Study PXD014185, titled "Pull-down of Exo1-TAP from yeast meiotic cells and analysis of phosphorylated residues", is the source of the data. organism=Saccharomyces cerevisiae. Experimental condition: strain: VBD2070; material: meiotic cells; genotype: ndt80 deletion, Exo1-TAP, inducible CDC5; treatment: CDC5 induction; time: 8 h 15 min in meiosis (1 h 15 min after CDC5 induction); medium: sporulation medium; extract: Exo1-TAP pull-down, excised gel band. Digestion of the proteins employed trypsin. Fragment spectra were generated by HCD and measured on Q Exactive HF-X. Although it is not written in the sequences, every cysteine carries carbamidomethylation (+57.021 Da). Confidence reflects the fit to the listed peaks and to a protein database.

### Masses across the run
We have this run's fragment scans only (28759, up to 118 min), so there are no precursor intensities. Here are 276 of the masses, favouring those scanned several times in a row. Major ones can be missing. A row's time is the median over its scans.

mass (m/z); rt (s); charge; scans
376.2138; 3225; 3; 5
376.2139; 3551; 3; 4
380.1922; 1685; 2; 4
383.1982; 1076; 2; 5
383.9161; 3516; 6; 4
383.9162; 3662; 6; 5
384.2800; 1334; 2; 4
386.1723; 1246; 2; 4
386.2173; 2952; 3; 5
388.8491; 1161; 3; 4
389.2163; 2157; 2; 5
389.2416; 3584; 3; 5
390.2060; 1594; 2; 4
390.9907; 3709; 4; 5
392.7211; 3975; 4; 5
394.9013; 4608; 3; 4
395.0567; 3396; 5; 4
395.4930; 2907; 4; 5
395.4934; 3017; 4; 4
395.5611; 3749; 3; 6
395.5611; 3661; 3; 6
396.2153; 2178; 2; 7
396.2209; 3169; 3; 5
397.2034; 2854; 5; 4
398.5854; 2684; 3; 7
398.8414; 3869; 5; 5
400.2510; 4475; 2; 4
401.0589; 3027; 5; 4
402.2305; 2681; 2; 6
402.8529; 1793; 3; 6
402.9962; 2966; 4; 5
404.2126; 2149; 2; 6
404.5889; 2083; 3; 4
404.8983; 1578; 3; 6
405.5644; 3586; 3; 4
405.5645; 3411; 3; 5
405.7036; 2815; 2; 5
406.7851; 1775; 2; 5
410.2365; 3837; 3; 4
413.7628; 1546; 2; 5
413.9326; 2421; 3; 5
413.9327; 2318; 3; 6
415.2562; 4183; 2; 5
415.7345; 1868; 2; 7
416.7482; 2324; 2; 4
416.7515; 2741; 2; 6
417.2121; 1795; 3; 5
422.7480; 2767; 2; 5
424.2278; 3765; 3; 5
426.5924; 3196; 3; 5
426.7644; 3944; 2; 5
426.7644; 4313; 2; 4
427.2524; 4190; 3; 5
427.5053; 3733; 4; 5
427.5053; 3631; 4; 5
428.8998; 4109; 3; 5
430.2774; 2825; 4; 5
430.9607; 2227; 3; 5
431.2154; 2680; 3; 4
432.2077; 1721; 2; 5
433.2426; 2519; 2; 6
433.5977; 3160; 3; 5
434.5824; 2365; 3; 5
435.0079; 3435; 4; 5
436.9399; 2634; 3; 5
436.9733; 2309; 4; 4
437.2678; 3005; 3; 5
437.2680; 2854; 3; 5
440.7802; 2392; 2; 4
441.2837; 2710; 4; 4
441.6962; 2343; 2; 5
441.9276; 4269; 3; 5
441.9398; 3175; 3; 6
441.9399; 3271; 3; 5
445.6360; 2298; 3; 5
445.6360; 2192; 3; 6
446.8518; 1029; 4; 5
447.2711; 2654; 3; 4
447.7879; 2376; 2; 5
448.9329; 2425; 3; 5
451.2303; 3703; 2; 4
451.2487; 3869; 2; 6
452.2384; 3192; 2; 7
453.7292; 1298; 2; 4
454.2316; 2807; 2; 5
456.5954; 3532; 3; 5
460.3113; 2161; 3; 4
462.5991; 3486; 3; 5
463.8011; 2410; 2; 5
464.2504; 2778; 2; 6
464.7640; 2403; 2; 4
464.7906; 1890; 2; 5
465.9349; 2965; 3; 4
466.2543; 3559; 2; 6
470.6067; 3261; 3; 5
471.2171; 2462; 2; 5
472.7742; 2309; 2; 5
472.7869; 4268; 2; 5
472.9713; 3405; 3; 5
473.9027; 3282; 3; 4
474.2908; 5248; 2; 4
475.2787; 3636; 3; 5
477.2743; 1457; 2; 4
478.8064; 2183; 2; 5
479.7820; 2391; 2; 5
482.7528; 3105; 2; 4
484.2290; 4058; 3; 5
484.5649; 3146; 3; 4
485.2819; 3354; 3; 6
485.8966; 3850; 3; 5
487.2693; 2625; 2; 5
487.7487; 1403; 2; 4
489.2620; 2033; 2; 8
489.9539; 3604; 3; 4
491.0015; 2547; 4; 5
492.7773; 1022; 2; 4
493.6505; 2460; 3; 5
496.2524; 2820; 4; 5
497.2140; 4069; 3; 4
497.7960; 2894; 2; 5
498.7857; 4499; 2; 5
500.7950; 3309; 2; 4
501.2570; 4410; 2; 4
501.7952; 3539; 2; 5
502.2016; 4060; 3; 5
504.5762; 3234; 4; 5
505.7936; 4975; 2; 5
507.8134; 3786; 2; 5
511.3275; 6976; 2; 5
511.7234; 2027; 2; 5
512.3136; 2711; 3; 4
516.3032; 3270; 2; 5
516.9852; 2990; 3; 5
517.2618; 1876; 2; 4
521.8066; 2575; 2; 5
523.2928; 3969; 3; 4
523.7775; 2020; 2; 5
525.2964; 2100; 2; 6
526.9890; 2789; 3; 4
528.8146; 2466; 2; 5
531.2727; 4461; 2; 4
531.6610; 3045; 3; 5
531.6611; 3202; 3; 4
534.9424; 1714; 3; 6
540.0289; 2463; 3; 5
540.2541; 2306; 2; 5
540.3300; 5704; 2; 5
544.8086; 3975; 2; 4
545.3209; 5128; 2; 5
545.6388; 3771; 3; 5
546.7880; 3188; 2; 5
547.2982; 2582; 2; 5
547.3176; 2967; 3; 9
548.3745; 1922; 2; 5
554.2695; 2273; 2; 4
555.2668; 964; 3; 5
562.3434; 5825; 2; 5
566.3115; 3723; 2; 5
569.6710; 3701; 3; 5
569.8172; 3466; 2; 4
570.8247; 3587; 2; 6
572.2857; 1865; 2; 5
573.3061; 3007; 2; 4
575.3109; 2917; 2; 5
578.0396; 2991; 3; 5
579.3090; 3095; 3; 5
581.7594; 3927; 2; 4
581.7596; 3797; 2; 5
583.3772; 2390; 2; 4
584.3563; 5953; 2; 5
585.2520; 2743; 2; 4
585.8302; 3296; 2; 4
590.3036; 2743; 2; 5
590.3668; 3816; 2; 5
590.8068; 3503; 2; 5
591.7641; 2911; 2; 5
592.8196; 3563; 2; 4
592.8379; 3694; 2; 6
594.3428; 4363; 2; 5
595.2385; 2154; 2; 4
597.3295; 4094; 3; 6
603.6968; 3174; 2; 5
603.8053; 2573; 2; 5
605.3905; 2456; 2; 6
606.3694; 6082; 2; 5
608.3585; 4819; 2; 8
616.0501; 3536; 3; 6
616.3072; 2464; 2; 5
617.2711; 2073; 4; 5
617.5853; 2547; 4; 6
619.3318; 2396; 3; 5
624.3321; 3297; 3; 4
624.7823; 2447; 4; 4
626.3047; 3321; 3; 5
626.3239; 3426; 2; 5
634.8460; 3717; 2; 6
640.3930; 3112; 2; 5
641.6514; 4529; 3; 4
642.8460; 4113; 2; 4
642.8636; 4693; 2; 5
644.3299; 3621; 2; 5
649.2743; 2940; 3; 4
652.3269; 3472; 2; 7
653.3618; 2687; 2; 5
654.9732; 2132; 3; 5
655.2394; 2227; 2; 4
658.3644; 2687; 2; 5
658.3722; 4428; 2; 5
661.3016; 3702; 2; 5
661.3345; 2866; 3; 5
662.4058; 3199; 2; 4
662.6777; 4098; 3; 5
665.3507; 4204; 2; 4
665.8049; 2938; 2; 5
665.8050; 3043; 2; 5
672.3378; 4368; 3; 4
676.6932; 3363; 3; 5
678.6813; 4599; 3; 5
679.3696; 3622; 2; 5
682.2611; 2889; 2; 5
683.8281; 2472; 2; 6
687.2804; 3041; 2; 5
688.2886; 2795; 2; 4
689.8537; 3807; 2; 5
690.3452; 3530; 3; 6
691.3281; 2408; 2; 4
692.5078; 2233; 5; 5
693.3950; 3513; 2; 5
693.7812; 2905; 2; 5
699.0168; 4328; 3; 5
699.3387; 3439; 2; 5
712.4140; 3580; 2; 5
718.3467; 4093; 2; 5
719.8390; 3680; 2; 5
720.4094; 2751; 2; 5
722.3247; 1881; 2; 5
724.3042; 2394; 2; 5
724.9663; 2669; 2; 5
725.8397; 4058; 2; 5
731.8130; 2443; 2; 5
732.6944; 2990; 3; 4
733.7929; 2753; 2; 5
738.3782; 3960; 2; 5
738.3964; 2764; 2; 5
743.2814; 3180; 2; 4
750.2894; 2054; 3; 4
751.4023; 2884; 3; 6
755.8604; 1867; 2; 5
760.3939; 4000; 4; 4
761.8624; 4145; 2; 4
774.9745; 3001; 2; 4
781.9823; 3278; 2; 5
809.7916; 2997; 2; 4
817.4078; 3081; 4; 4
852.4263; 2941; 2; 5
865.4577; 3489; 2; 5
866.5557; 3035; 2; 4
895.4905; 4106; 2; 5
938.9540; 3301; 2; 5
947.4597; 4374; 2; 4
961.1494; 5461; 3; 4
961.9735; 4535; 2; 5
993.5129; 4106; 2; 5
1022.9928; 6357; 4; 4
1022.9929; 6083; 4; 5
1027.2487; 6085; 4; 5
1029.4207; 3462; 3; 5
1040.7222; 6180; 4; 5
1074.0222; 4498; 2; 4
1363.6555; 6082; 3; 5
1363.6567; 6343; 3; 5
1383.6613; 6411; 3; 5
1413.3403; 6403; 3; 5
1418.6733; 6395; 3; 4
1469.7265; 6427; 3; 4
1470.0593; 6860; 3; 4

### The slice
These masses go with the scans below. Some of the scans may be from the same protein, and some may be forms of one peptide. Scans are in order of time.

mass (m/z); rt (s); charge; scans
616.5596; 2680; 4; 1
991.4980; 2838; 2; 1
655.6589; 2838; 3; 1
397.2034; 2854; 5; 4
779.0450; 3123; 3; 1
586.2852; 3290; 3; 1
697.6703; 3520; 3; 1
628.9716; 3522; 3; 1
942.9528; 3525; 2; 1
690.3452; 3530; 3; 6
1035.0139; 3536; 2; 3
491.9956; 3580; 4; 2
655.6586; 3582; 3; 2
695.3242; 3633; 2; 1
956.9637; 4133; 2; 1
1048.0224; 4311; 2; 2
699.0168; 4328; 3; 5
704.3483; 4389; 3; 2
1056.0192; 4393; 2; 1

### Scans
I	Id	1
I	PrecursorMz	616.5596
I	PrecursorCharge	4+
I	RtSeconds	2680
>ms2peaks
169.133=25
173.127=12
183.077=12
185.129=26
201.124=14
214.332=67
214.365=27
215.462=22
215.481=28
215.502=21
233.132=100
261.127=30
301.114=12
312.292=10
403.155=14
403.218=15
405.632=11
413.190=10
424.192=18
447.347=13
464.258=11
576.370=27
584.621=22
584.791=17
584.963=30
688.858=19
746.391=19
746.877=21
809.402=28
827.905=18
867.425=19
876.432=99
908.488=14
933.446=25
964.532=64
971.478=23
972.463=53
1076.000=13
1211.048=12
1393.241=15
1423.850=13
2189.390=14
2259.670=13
Likeliest peptide: IAQGDLNPYDFHQPLANREHK (fairly high)
Source protein: Exodeoxyribonuclease 1 (EXO1, P39875)
Peak identities:
mz,ion
185.129,b2+
301.114,internal-QGD
413.190,internal-FHQ
584.621,y14+++
688.858,y11++
746.391,y12++
809.402,b8+
827.905,y13++
867.425,y14-H2O++
876.432,y14++
933.446,y15++
964.532,y8+
972.463,b9+

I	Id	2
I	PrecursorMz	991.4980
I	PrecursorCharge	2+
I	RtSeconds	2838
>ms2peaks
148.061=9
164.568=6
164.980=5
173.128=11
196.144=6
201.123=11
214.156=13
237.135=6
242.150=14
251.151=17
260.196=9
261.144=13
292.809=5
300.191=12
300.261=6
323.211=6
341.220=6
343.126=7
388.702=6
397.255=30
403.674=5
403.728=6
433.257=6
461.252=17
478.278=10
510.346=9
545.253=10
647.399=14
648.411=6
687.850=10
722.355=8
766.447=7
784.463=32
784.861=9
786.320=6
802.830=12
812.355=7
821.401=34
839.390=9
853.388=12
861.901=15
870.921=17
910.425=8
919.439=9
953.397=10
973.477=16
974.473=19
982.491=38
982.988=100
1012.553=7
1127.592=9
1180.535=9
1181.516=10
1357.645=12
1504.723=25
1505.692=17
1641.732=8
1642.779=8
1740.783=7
Likeliest peptide: QIVHFDDDIDHHLHLK (high)
Source protein: Exodeoxyribonuclease 1 (EXO1, P39875)
Peak identities:
mz,ion
214.156,a2+
237.135,internal-VH
242.150,b2+
251.151,internal-HL
260.196,y2+
323.211,b3-H2O+
341.220,b3+
397.255,y3+
461.252,b4-NH3+
478.278,b4+
510.346,y4+
647.399,y5+
722.355,b6-H2O+
784.463,y6+
784.861,b13-NH3++
821.401,y13++
853.388,b14-NH3++
861.901,b14++
870.921,y14++
953.397,b8-NH3+
982.491,precursor-H2O++
982.988,precursor-NH3++
1012.553,y8+
1127.592,y9+
1180.535,b10-H2O+
1181.516,b10-NH3+
1357.645,y11+
1504.723,y12+

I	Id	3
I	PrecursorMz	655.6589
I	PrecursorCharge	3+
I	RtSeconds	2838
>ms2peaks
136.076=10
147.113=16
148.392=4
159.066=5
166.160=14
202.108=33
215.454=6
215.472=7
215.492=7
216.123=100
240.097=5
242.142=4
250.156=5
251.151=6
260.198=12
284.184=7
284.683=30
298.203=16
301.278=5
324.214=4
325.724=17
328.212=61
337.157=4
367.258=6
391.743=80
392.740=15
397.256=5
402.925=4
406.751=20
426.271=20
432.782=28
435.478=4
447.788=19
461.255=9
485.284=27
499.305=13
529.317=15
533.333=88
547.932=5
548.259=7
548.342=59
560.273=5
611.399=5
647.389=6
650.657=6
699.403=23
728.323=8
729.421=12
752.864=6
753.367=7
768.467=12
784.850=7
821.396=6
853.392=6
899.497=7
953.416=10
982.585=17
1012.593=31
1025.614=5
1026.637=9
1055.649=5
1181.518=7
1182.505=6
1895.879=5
Compared with scan 2, the neutral mass is about 17.03 Da lighter. The peaks in common include that scan's y2+, y3+, y5+ and y13++. Moved by the same mass, divided by the ion's charge: scan 2's b4+ to 461.255, b14++ to 853.392.
Likeliest peptide: (-17.03)-QIVHFDDDIDHHLHLK (fairly high)
Source protein: Exodeoxyribonuclease 1 (EXO1, P39875)
Peak identities:
mz,ion
147.113,y1+
260.198,y2+
392.740,y6++
397.256,y3+
461.255,b4+
547.932,y13+++
647.389,y5+
728.323,b12++
752.864,y12++
753.367,y12++ isotope
784.850,b13++
821.396,y13++
853.392,b14++
899.497,y7+
953.416,b8+
1012.593,y8+
1181.518,b10+

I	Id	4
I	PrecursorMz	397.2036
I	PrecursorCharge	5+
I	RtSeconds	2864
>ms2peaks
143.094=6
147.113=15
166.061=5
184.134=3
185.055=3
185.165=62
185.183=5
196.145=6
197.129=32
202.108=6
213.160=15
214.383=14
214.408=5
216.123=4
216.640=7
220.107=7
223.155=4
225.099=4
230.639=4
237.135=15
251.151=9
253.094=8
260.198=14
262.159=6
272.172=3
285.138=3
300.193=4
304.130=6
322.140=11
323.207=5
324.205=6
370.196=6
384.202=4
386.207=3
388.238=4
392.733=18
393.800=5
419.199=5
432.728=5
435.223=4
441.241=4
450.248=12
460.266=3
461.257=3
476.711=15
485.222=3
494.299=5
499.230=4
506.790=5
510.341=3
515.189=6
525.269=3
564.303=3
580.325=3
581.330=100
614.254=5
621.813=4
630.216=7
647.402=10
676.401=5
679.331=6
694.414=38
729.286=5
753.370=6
The same neutral mass as scan 2, in a different charge state and at about the same time. Shared peaks include that scan's y2+, y4+ and y5+.
Likeliest peptide: QIVHFDDDIDHHLHLK (high)
Source protein: Exodeoxyribonuclease 1 (EXO1, P39875)
Peak identities:
mz,ion
147.113,y1+
230.639,b4-H2O++
260.198,y2+
262.159,y6+++
323.207,b3-H2O+
324.205,y5++
384.202,internal-VHF
392.733,y6++
393.800,precursor-NH3^5
419.199,b7-H2O++
441.241,y7-H2O++
450.248,y7++
460.266,b4-H2O+
461.257,b4-NH3+
476.711,b8-H2O++
499.230,internal-VHFD
506.790,y8++
510.341,y4+
515.189,internal-HFDD
525.269,internal-HHLH
564.303,y9++
621.813,y10++
647.402,y5+
679.331,y11++

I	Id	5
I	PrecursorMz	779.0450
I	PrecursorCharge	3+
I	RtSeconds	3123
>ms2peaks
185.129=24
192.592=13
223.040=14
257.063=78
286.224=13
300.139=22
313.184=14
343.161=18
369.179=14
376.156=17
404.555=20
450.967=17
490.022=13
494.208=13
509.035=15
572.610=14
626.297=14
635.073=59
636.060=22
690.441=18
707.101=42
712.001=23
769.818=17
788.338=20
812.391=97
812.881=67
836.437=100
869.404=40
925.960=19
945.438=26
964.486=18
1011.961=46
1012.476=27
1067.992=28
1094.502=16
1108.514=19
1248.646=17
Relative to scan 1, the neutral mass is about 128.10 Da lighter. The peaks in common include that scan's b2+. Moved by the same mass, divided by the ion's charge: scan 1's y8+ to 836.437 (y7+ here), y14++ to 812.391 (y13++ here), y15++ to 869.404 (y14++ here).
Likeliest peptide: IAQGDLNPYDFHQPLANREH (fairly high)
Source protein: Exodeoxyribonuclease 1 (EXO1, P39875)
Peak identities:
mz,ion
185.129,b2+
313.184,b3+
343.161,internal-DLN
626.297,y5+
788.338,internal-PYDFHQ
812.391,y13++
836.437,y7+
869.404,y14++
925.960,y15++
964.486,y8+
1011.961,y17++
1248.646,y10+

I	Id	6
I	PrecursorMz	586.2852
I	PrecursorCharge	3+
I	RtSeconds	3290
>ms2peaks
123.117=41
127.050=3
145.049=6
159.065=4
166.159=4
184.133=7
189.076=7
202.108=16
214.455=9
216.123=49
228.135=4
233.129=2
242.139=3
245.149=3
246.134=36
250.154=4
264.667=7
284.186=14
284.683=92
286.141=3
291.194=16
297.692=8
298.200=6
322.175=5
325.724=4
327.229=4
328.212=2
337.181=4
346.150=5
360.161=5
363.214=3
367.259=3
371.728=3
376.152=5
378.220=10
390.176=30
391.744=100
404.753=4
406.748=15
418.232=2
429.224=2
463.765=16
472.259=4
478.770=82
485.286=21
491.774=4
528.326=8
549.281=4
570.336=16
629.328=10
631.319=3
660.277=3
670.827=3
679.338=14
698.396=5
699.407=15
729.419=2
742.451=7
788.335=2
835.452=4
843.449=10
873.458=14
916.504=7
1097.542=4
Likeliest peptide: GDLNPYDFHQPLANR (fairly high)
Source protein: Exodeoxyribonuclease 1 (EXO1, P39875)
Peak identities:
mz,ion
286.141,b3+
418.232,y7++
491.774,y8++
549.281,y9++
570.336,y5+
670.827,y11-NH3++
679.338,y11++
698.396,y6+
835.452,y7+
1097.542,y9+

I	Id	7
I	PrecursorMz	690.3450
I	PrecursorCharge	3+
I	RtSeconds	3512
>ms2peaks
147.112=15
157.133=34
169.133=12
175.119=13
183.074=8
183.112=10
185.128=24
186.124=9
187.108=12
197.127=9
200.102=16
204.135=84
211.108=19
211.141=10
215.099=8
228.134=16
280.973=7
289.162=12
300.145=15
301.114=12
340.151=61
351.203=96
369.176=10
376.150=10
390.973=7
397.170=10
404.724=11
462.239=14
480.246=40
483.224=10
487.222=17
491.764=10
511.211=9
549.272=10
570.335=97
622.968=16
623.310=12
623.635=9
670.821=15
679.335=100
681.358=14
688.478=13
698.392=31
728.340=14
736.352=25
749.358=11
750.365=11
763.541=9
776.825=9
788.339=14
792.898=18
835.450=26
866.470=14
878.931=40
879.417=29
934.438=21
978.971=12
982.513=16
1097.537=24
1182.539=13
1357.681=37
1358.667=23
Against scan 5, this peptide measures about 266.10 Da lighter. Shared peaks include that scan's b2+. Shifted by that mass, divided by the ion's charge: that scan's y7+ to 570.335 (y5+ here), y8+ to 698.392 (y6+ here), y13++ to 679.335 (y11++ here), y14++ to 736.352 (y12++ here), y15++ to 792.898 (y13++ here).
Likeliest peptide: IAQGDLNPYDFHQPLANR (high)
Source protein: Exodeoxyribonuclease 1 (EXO1, P39875)
Peak identities:
mz,ion
157.133,a2+
175.119,y1+
185.128,b2+
200.102,internal-AQ
228.134,internal-LN
289.162,y2+
301.114,internal-QGD
376.150,internal-PYD
491.764,y8++
549.272,y9++
570.335,y5+
670.821,y11-NH3++
679.335,y11++
681.358,y6-NH3+
698.392,y6+
736.352,y12++
788.339,internal-PYDFHQ
792.898,y13++
835.450,y7+
878.931,y15++
934.438,y16-NH3++
982.513,y8+
1097.537,y9+

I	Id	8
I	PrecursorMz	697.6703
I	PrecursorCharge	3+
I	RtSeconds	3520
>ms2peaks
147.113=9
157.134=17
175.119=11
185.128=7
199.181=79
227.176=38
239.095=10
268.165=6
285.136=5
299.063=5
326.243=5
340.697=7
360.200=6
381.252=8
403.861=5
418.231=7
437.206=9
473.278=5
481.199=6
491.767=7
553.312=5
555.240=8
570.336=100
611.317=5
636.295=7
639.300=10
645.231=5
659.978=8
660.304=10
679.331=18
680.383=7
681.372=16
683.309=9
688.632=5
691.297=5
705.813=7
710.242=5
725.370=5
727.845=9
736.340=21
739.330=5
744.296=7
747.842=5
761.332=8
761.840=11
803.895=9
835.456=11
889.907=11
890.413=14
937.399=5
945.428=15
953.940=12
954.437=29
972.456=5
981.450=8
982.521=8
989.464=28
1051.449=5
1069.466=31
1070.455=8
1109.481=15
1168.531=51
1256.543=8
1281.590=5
Compared with scan 7, this peptide measures about 21.98 Da heavier. Shared peaks include that scan's b2+, y1+, y5+, y7+, y8+ and y8++. Shifted by that mass, divided by the ion's charge: that scan's y13++ to 803.895, y15++ to 889.907.
Likeliest peptide: IAQGDLNPYDFHQPLANR, carrying a sodium ion in place of a proton (+21.982 Da) at an undetermined site (fairly high)
Source protein: Exodeoxyribonuclease 1 (EXO1, P39875)
Peak identities:
mz,ion
157.134,a2+
175.119,y1+
185.128,b2+
360.200,y3+
418.231,y7++
473.278,y4+
491.767,y8++
553.312,y5-NH3+
570.336,y5+
636.295,y16+++
659.978,y17+++
681.372,y6-NH3+
761.332,b13++
761.840,b13++ isotope
803.895,y13++
835.456,y7+
889.907,y15++
890.413,y15++ isotope
945.428,y16-NH3++
953.940,y16++
982.521,y8+
989.464,y17++
1109.481,b10+
1256.543,b11+

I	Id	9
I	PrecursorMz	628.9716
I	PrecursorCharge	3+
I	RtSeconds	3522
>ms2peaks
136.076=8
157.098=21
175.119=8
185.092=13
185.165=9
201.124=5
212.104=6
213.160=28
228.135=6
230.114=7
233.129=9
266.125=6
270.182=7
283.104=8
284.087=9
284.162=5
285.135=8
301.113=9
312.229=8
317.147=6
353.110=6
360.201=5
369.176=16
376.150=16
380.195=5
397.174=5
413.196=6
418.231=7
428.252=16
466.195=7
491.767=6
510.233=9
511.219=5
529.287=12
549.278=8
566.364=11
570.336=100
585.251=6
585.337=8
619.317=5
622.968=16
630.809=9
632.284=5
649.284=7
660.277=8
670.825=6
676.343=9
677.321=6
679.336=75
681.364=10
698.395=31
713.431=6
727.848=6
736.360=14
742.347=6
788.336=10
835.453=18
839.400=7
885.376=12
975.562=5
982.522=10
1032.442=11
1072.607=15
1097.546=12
Against scan 6, this peptide measures about 128.06 Da heavier. Shared peaks include that scan's y5+, y6+, y7+, y7++, y8++, y9+, y9++ and y11++.
Likeliest peptide: QGDLNPYDFHQPLANR (high)
Source protein: Exodeoxyribonuclease 1 (EXO1, P39875)
Peak identities:
mz,ion
136.076,immonium Y
175.119,y1+
212.104,internal-NP
228.135,internal-LN
266.125,internal-HQ
283.104,b3-H2O+
284.087,b3-NH3+
285.135,internal-FH
301.113,b3+
360.201,y3+
376.150,internal-PYD
397.174,b4-NH3+
413.196,internal-FHQ
418.231,y7++
491.767,y8++
510.233,b5-H2O+
511.219,b5-NH3+
549.278,y9++
570.336,y5+
585.251,b10-H2O++
622.968,precursor-H2O+++
630.809,y10++
649.284,b11-H2O++
660.277,internal-PYDFH
670.825,y11-NH3++
679.336,y11++
681.364,y6-NH3+
698.395,y6+
727.848,y12-NH3++
736.360,y12++
788.336,internal-PYDFHQ
835.453,y7+
885.376,b8-H2O+
982.522,y8+
1032.442,b9-H2O+
1097.546,y9+

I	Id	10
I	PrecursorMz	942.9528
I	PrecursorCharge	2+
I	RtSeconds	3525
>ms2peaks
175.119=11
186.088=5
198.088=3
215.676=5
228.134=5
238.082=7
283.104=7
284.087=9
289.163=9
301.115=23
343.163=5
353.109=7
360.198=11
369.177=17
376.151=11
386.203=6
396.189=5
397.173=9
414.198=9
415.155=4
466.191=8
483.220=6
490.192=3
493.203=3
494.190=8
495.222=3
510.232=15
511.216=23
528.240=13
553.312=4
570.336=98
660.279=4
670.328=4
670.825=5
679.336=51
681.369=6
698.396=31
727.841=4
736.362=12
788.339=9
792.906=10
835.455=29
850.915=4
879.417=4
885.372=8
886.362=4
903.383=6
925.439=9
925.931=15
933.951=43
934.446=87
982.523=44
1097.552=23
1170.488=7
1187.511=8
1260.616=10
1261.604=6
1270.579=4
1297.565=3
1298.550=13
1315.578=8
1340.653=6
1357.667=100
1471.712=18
The same neutral mass as scan 9, in a different charge state and at about the same time. Shared peaks include scan 9's y3+, y5+, y6+, y7+, y8+, y9+, y11++ and y12++.
Likeliest peptide: QGDLNPYDFHQPLANR (high)
Source protein: Exodeoxyribonuclease 1 (EXO1, P39875)
Peak identities:
mz,ion
175.119,y1+
186.088,b2+
228.134,internal-LN
283.104,b3-H2O+
284.087,b3-NH3+
289.163,y2+
301.115,b3+
343.163,internal-DLN
360.198,y3+
376.151,internal-PYD
386.203,a4+
396.189,b4-H2O+
397.173,b4-NH3+
414.198,b4+
490.192,internal-NPYD
510.232,b5-H2O+
511.216,b5-NH3+
528.240,b5+
553.312,y5-NH3+
570.336,y5+
660.279,internal-PYDFH
670.328,y11-H2O++
670.825,y11-NH3++
679.336,y11++
681.369,y6-NH3+
698.396,y6+
727.841,y12-NH3++
736.362,y12++
788.339,internal-PYDFHQ
792.906,y13++
835.455,y7+
885.372,b8-H2O+
886.362,b8-NH3+
903.383,b8+
933.951,precursor-H2O++
934.446,precursor-NH3++
982.523,y8+
1097.552,y9+
1170.488,b10-NH3+
1187.511,b10+
1260.616,y10+
1297.565,b11-H2O+
1298.550,b11-NH3+
1315.578,b11+
1340.653,y11-NH3+
1357.667,y11+
1471.712,y12+

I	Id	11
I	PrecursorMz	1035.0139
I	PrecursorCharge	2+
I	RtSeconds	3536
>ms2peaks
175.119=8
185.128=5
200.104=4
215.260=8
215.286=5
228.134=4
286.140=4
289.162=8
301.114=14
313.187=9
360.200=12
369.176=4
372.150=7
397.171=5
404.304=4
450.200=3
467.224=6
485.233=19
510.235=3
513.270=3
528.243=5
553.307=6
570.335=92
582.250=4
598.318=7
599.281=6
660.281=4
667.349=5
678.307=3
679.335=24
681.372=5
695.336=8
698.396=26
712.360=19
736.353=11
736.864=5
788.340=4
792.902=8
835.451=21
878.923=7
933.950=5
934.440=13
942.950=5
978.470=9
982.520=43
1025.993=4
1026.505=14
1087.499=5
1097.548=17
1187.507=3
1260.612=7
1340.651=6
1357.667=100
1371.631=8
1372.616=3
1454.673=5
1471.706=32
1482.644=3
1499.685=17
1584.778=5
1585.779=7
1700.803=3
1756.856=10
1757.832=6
Same neutral mass as scan 7, at another charge and at about the same time. Recurring here: that scan's y6+, y7+, y8+, y9+, y11++, y12++, y13++ and y15++.
Likeliest peptide: IAQGDLNPYDFHQPLANR (high)
Source protein: Exodeoxyribonuclease 1 (EXO1, P39875)
Peak identities:
mz,ion
175.119,y1+
185.128,b2+
200.104,internal-AQ
228.134,internal-LN
286.140,internal-GDL
289.162,y2+
301.114,internal-QGD
313.187,b3+
360.200,y3+
372.150,internal-AQGD
467.224,b5-H2O+
485.233,b5+
553.307,y5-NH3+
570.335,y5+
598.318,b6+
660.281,internal-PYDFH
679.335,y11++
681.372,y6-NH3+
695.336,b7-NH3+
698.396,y6+
712.360,b7+
736.353,y12++
788.340,internal-PYDFHQ
792.902,y13++
835.451,y7+
878.923,y15++
933.950,y16-H2O++
934.440,y16-NH3++
942.950,y16++
978.470,y17++
982.520,y8+
1026.505,precursor-NH3++
1087.499,b10+
1097.548,y9+
1260.612,y10+
1357.667,y11+
1371.631,b12+
1454.673,y12-NH3+
1471.706,y12+
1499.685,b13+
1584.778,y13+
1585.779,y13+ isotope

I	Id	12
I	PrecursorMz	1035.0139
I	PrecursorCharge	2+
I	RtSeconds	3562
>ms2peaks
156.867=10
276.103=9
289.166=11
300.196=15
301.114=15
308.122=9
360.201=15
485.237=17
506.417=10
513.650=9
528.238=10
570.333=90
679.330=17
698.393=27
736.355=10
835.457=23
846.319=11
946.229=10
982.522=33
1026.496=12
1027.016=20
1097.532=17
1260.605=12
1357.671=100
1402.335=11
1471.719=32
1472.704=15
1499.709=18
Same precursor as scan 11 and at about the same time. The peaks in common include scan 11's y7+, y8+, y9+, y10+, y11+, y11++, y12+ and y12++.
Likeliest peptide: IAQGDLNPYDFHQPLANR (high)
Source protein: Exodeoxyribonuclease 1 (EXO1, P39875)
Peak identities:
mz,ion
289.166,y2+
301.114,internal-QGD
360.201,y3+
485.237,b5+
570.333,y5+
679.330,y11++
698.393,y6+
736.355,y12++
835.457,y7+
982.522,y8+
1026.496,precursor-NH3++
1097.532,y9+
1260.605,y10+
1357.671,y11+
1471.719,y12+
1499.709,b13+

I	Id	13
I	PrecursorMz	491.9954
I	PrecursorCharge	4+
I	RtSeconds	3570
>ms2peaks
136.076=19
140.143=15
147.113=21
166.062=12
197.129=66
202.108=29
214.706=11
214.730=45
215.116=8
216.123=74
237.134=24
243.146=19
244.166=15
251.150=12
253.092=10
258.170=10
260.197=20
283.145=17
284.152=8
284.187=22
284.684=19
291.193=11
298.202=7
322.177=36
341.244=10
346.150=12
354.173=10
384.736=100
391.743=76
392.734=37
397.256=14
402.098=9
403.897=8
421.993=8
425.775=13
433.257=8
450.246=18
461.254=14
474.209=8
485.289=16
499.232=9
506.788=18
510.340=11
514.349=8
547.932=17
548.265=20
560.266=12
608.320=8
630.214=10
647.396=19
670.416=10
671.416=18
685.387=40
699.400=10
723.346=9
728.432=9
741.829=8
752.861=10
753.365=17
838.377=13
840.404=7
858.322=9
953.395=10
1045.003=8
The same neutral mass as scan 3, at another charge, but 12 min later. Recurring here: that scan's b8+, y1+, y2+, y3+, y5+, y6++, y12++ and y13+++.
Likeliest peptide: (-17.03)-QIVHFDDDIDHHLHLK (high)
Source protein: Exodeoxyribonuclease 1 (EXO1, P39875)
Peak identities:
mz,ion
147.113,y1+
197.129,a2+
260.197,y2+
392.734,y6++
397.256,y3+
433.257,a4+
450.246,y7++
461.254,b4+
499.232,internal-VHFD
506.788,y8++
510.340,y4+
547.932,y13+++
548.265,y13+++ isotope
608.320,b5+
647.396,y5+
723.346,b6+
752.861,y12++
753.365,y12++ isotope
838.377,b7+
953.395,b8+

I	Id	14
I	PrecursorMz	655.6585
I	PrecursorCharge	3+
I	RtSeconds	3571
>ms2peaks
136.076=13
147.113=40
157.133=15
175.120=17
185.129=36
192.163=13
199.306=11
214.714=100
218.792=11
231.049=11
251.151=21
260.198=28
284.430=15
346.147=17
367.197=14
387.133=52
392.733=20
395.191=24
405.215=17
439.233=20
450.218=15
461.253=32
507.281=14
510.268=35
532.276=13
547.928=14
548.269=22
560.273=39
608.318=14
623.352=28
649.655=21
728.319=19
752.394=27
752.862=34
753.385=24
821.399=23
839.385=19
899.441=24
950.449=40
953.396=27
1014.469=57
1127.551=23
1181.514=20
Same neutral mass as scan 13, in a different charge state and at about the same time. Shared peaks include scan 13's b4+, b5+, b8+, y1+, y2+, y6++, y12++ and y13+++.
Likeliest peptide: (-17.03)-QIVHFDDDIDHHLHLK (high)
Source protein: Exodeoxyribonuclease 1 (EXO1, P39875)
Peak identities:
mz,ion
147.113,y1+
260.198,y2+
392.733,y6++
461.253,b4+
547.928,y13+++
608.318,b5+
649.655,precursor-H2O+++
728.319,b12++
752.862,y12++
821.399,y13++
953.396,b8+
1181.514,b10+

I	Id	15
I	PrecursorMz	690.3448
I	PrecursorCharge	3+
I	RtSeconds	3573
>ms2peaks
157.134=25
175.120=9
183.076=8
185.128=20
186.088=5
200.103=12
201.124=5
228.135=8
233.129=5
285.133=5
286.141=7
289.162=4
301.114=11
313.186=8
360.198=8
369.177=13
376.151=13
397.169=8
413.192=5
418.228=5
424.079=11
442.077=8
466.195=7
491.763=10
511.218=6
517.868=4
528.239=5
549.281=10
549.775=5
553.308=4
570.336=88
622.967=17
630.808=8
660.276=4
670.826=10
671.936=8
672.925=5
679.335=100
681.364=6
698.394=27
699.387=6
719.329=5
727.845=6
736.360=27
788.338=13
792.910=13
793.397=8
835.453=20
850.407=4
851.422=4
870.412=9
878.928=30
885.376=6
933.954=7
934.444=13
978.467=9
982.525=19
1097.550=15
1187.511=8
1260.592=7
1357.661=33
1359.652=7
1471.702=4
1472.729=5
Same precursor as scan 7. The peaks in common include that scan's y8+, y8++, y9+, y9++, y11++, y12++, y13++ and y15++.
Likeliest peptide: IAQGDLNPYDFHQPLANR (high)
Source protein: Exodeoxyribonuclease 1 (EXO1, P39875)
Peak identities:
mz,ion
157.134,a2+
175.120,y1+
185.128,b2+
186.088,internal-QG
200.103,internal-AQ
228.135,internal-LN
285.133,internal-FH
286.141,internal-GDL
289.162,y2+
301.114,internal-QGD
313.186,b3+
360.198,y3+
376.151,internal-PYD
413.192,internal-FHQ
418.228,y7++
491.763,y8++
549.281,y9++
553.308,y5-NH3+
570.336,y5+
630.808,y10++
660.276,internal-PYDFH
670.826,y11-NH3++
679.335,y11++
681.364,y6-NH3+
698.394,y6+
727.845,y12-NH3++
736.360,y12++
788.338,internal-PYDFHQ
792.910,y13++
835.453,y7+
850.407,y14++
870.412,y15-NH3++
878.928,y15++
933.954,y16-H2O++
934.444,y16-NH3++
978.467,y17++
982.525,y8+
1097.550,y9+
1260.592,y10+
1357.661,y11+
1471.702,y12+

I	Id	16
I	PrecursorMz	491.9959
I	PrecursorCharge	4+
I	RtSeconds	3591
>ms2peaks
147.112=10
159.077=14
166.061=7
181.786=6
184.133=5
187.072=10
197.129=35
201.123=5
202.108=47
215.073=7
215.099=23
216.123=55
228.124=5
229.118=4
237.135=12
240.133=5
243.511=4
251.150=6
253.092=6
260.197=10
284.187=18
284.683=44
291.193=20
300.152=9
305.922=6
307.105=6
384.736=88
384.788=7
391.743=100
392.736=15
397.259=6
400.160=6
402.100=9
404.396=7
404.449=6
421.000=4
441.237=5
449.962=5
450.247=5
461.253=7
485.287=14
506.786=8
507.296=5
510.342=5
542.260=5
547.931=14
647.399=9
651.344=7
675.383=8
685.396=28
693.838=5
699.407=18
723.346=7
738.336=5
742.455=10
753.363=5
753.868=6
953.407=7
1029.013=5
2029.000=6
Same neutral mass as scan 3, in a different charge state, but 13 min later. Recurring here: scan 3's b4+, b8+, y1+, y2+, y3+, y5+, y6++ and y13+++.
Likeliest peptide: (-17.03)-QIVHFDDDIDHHLHLK (high)
Source protein: Exodeoxyribonuclease 1 (EXO1, P39875)
Peak identities:
mz,ion
147.112,y1+
197.129,a2+
260.197,y2+
392.736,y6++
397.259,y3+
441.237,y7-H2O++
450.247,y7++
461.253,b4+
506.786,y8++
510.342,y4+
547.931,y13+++
647.399,y5+
723.346,b6+
953.407,b8+

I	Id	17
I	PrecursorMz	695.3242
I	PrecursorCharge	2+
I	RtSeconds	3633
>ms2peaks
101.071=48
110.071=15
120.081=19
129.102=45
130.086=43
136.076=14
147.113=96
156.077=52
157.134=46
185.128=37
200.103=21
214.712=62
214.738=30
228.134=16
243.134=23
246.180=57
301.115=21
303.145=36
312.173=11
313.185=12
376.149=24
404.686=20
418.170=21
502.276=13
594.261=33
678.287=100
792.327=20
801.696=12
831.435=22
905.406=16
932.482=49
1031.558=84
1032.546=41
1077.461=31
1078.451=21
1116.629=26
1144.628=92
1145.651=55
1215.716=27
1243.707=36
Compared with scan 15, the neutral mass is about 679.38 Da lighter. Recurring here: scan 15's b2+ and b3+. Shifted by that mass: that scan's y7+ to 156.077 (y1+ here), y8+ to 303.145 (y2+ here), y9+ to 418.170 (y3+ here), y11+ to 678.287 (y5+ here), y12+ to 792.327 (y6+ here).
Likeliest peptide: IAQGDLNPYDFH (high)
Source protein: Exodeoxyribonuclease 1 (EXO1, P39875)
Peak identities:
mz,ion
101.071,immonium Q
110.071,immonium H
120.081,immonium F
136.076,immonium Y
156.077,y1+
157.134,a2+
185.128,b2+
301.115,internal-QGD
303.145,y2+
313.185,b3+
376.149,internal-PYD
418.170,y3+
594.261,y10-H2O++
678.287,y5+
792.327,y6+
905.406,y7+
1077.461,y9+

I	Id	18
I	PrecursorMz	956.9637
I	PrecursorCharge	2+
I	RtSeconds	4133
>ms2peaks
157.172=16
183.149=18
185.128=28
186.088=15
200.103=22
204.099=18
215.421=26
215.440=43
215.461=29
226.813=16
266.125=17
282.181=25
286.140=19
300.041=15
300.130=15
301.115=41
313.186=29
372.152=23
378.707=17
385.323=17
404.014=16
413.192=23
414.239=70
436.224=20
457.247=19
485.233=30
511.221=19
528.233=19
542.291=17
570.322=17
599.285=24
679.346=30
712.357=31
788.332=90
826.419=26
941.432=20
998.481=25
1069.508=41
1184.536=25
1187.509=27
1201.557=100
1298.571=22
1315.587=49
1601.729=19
Relative to scan 15, this peptide measures about 156.10 Da lighter. Recurring here: that scan's b2+ and b3+. Shifted by that mass: that scan's y3+ to 204.099 (y2+ here), y5+ to 414.239 (y4+ here), y6+ to 542.291 (y5+ here), y7+ to 679.346 (y6+ here), y8+ to 826.419 (y7+ here).
Likeliest peptide: IAQGDLNPYDFHQPLAN (high)
Source protein: Exodeoxyribonuclease 1 (EXO1, P39875)
Peak identities:
mz,ion
185.128,b2+
186.088,y2-H2O+
200.103,internal-AQ
204.099,y2+
266.125,internal-HQ
282.181,internal-PLA
286.140,internal-GDL
301.115,internal-QGD
313.186,b3+
372.152,internal-AQGD
413.192,internal-FHQ
414.239,y4+
485.233,b5+
542.291,y5+
679.346,y6+
712.357,b7+
788.332,internal-PYDFHQ
826.419,y7+
941.432,y8+
1069.508,b10-H2O+
1184.536,y10-NH3+
1201.557,y10+
1298.571,y11-NH3+
1315.587,y11+

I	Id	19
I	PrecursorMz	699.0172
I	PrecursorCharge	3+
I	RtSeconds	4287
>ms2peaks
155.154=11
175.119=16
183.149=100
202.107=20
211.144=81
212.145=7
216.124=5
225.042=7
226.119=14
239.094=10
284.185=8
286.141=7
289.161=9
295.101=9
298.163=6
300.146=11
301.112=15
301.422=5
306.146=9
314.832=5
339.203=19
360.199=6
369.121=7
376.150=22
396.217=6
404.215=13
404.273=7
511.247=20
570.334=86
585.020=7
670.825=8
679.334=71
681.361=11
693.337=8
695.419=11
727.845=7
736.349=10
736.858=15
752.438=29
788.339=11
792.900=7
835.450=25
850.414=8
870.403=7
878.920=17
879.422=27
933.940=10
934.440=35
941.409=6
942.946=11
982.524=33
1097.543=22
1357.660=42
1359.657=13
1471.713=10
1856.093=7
Against scan 11, this peptide measures about 26.02 Da heavier. Recurring here: that scan's y9+, y11+, y11++, y12+, y12++, y13++, y15++ and y16++. Moved by the same mass: scan 11's b2+ to 211.144, b3+ to 339.203, b5+ to 511.247.
Likeliest peptide: (+26.02)-IAQGDLNPYDFHQPLANR (fairly high)
Source protein: Exodeoxyribonuclease 1 (EXO1, P39875)
Peak identities:
mz,ion
175.119,y1+
183.149,a2+
211.144,b2+
212.145,b2+ isotope
226.119,internal-QP
286.141,internal-GDL
289.161,y2+
301.112,internal-QGD
339.203,b3+
360.199,y3+
376.150,internal-PYD
396.217,b4+
511.247,b5+
570.334,y5+
670.825,y11-NH3++
679.334,y11++
681.361,y6-NH3+
693.337,precursor-NH3+++
727.845,y12-NH3++
736.349,y12++
788.339,internal-PYDFHQ
792.900,y13++
835.450,y7+
850.414,y14++
870.403,y15-NH3++
878.920,y15++
879.422,y15++ isotope
933.940,y16-H2O++
934.440,y16-NH3++
942.946,y16++
982.524,y8+
1097.543,y9+
1357.660,y11+
1471.713,y12+

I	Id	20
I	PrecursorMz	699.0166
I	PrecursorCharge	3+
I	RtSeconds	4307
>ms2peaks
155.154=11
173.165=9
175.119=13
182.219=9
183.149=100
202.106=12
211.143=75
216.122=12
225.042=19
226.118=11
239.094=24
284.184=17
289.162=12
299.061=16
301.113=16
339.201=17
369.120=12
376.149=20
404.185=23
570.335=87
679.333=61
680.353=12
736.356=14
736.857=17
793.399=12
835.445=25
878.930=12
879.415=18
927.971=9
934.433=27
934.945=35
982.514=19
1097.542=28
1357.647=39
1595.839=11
Same precursor as scan 19 and at about the same time. Shared peaks include scan 19's y2+, y5+, y8+, y9+, y11+, y11++, y12++ and y15++.
Likeliest peptide: (+26.02)-IAQGDLNPYDFHQPLANR (fairly high)
Source protein: Exodeoxyribonuclease 1 (EXO1, P39875)
Peak identities:
mz,ion
175.119,y1+
183.149,a2+
211.143,b2+
226.118,internal-QP
289.162,y2+
301.113,internal-QGD
339.201,b3+
376.149,internal-PYD
570.335,y5+
679.333,y11++
736.356,y12++
736.857,y12++ isotope
878.930,y15++
934.433,y16-NH3++
982.514,y8+
1097.542,y9+
1357.647,y11+

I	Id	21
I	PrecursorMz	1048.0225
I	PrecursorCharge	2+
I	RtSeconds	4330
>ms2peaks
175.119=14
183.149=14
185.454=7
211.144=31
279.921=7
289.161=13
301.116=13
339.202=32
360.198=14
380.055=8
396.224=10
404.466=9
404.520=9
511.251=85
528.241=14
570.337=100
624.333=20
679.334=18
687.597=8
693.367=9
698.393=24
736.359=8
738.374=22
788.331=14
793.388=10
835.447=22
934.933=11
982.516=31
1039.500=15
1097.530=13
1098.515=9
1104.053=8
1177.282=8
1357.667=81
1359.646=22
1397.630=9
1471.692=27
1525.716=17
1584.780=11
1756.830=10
Same neutral mass as scan 19, at another charge. Recurring here: that scan's y3+, y5+, y8+, y9+, y11+, y11++, y12+ and y12++.
Likeliest peptide: (+26.02)-IAQGDLNPYDFHQPLANR (fairly high)
Source protein: Exodeoxyribonuclease 1 (EXO1, P39875)
Peak identities:
mz,ion
175.119,y1+
183.149,a2+
211.144,b2+
289.161,y2+
301.116,internal-QGD
339.202,b3+
360.198,y3+
396.224,b4+
511.251,b5+
570.337,y5+
624.333,b6+
679.334,y11++
698.393,y6+
736.359,y12++
738.374,b7+
788.331,internal-PYDFHQ
835.447,b8+
982.516,y8+
1039.500,precursor-NH3++
1097.530,y9+
1357.667,y11+
1397.630,b12+
1471.692,y12+
1525.716,b13+
1584.780,y13+
1756.830,y15+

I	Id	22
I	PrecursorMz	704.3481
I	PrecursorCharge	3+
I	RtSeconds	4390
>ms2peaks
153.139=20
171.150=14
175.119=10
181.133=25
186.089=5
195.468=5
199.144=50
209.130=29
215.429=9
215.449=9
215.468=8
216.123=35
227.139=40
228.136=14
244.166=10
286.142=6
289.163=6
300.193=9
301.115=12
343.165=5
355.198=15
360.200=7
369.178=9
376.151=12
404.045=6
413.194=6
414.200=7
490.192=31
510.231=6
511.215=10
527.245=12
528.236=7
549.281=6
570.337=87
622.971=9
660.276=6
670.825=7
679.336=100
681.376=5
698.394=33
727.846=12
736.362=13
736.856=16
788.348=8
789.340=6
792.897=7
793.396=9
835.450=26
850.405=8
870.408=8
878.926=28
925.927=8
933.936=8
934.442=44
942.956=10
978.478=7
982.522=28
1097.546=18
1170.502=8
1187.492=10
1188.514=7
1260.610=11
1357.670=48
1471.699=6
Compared with scan 11, the neutral mass is about 42.01 Da heavier. Recurring here: scan 11's y11+, y11++, y12+, y12++, y13++, y15++, y16++ and y17++. Moved by the same mass: scan 11's b2+ to 227.139, b3+ to 355.198, b5+ to 527.245.
Likeliest peptide: (+42.01)-IAQGDLNPYDFHQPLANR (fairly high)
Source protein: Exodeoxyribonuclease 1 (EXO1, P39875)
Peak identities:
mz,ion
175.119,y1+
186.089,internal-QG
199.144,a2+
209.130,b2-H2O+
227.139,b2+
228.136,internal-LN
286.142,internal-GDL
289.163,y2+
301.115,internal-QGD
343.165,internal-DLN
355.198,b3+
360.200,y3+
376.151,internal-PYD
413.194,internal-FHQ
414.200,internal-QGDL
490.192,internal-NPYD
527.245,b5+
549.281,y9++
570.337,y5+
660.276,internal-PYDFH
670.825,y11-NH3++
679.336,y11++
681.376,y6-NH3+
698.394,y6+
727.846,y12-NH3++
736.362,y12++
792.897,y13++
793.396,y13++ isotope
835.450,y7+
850.405,y14++
870.408,y15-NH3++
878.926,y15++
933.936,y16-H2O++
934.442,y16-NH3++
942.956,y16++
978.478,y17++
982.522,y8+
1097.546,y9+
1260.610,y10+
1357.670,y11+
1471.699,y12+

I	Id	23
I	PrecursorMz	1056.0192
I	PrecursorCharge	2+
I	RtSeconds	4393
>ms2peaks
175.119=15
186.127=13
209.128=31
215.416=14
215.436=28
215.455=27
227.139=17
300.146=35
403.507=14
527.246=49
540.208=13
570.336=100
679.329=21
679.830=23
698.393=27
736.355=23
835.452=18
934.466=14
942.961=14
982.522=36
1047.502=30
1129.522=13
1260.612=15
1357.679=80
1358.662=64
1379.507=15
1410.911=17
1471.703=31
The same neutral mass as scan 22, in a different charge state and at about the same time. Shared peaks include scan 22's y7+, y8+, y10+, y11+, y11++, y12+, y12++ and y16++.
Likeliest peptide: (+42.01)-IAQGDLNPYDFHQPLANR (medium)
Source protein: Exodeoxyribonuclease 1 (EXO1, P39875), if the peptide is right
Peak identities:
mz,ion
175.119,y1+
209.128,b2-H2O+
227.139,b2+
527.246,b5+
570.336,y5+
679.329,y11++
679.830,y11++ isotope
698.393,y6+
736.355,y12++
835.452,y7+
942.961,y16++
982.522,y8+
1047.502,precursor-NH3++
1129.522,b10+
1260.612,y10+
1357.679,y11+
1471.703,y12+

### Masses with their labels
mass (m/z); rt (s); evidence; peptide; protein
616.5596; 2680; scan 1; IAQGDLNPYDFHQPLANREHK; EXO1
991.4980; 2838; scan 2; QIVHFDDDIDHHLHLK; EXO1
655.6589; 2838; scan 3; (-17.03)-QIVHFDDDIDHHLHLK; EXO1
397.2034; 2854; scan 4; QIVHFDDDIDHHLHLK; EXO1
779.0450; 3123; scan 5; IAQGDLNPYDFHQPLANREH; EXO1
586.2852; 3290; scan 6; GDLNPYDFHQPLANR; EXO1
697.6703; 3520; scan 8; IAQGDLNPYDFHQPLANR plus a sodium ion in place of a proton (+21.982 Da), site not determined; EXO1
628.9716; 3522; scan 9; QGDLNPYDFHQPLANR; EXO1
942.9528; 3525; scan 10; QGDLNPYDFHQPLANR; EXO1
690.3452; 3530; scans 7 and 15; IAQGDLNPYDFHQPLANR; EXO1
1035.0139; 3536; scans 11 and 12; IAQGDLNPYDFHQPLANR; EXO1
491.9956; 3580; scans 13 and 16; (-17.03)-QIVHFDDDIDHHLHLK; EXO1
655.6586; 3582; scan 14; (-17.03)-QIVHFDDDIDHHLHLK; EXO1
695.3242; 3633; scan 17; IAQGDLNPYDFH; EXO1
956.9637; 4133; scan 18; IAQGDLNPYDFHQPLAN; EXO1
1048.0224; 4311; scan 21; (+26.02)-IAQGDLNPYDFHQPLANR; EXO1
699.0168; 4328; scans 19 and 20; (+26.02)-IAQGDLNPYDFHQPLANR; EXO1
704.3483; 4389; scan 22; (+42.01)-IAQGDLNPYDFHQPLANR; EXO1
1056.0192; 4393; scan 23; (+42.01)-IAQGDLNPYDFHQPLANR (uncertain); EXO1, if the peptide is right

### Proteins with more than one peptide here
- Scans 1, 2, 3, 4, 5, 6, 7, 8, 9, 10, 11, 12, 13, 14, 15, 16, 17, 18, 19, 20, 21 and 22: 8 peptides of Exodeoxyribonuclease 1 (EXO1, P39875). These scans cover residues 329-365 of its 702 residues. Scan 23 may belong here too.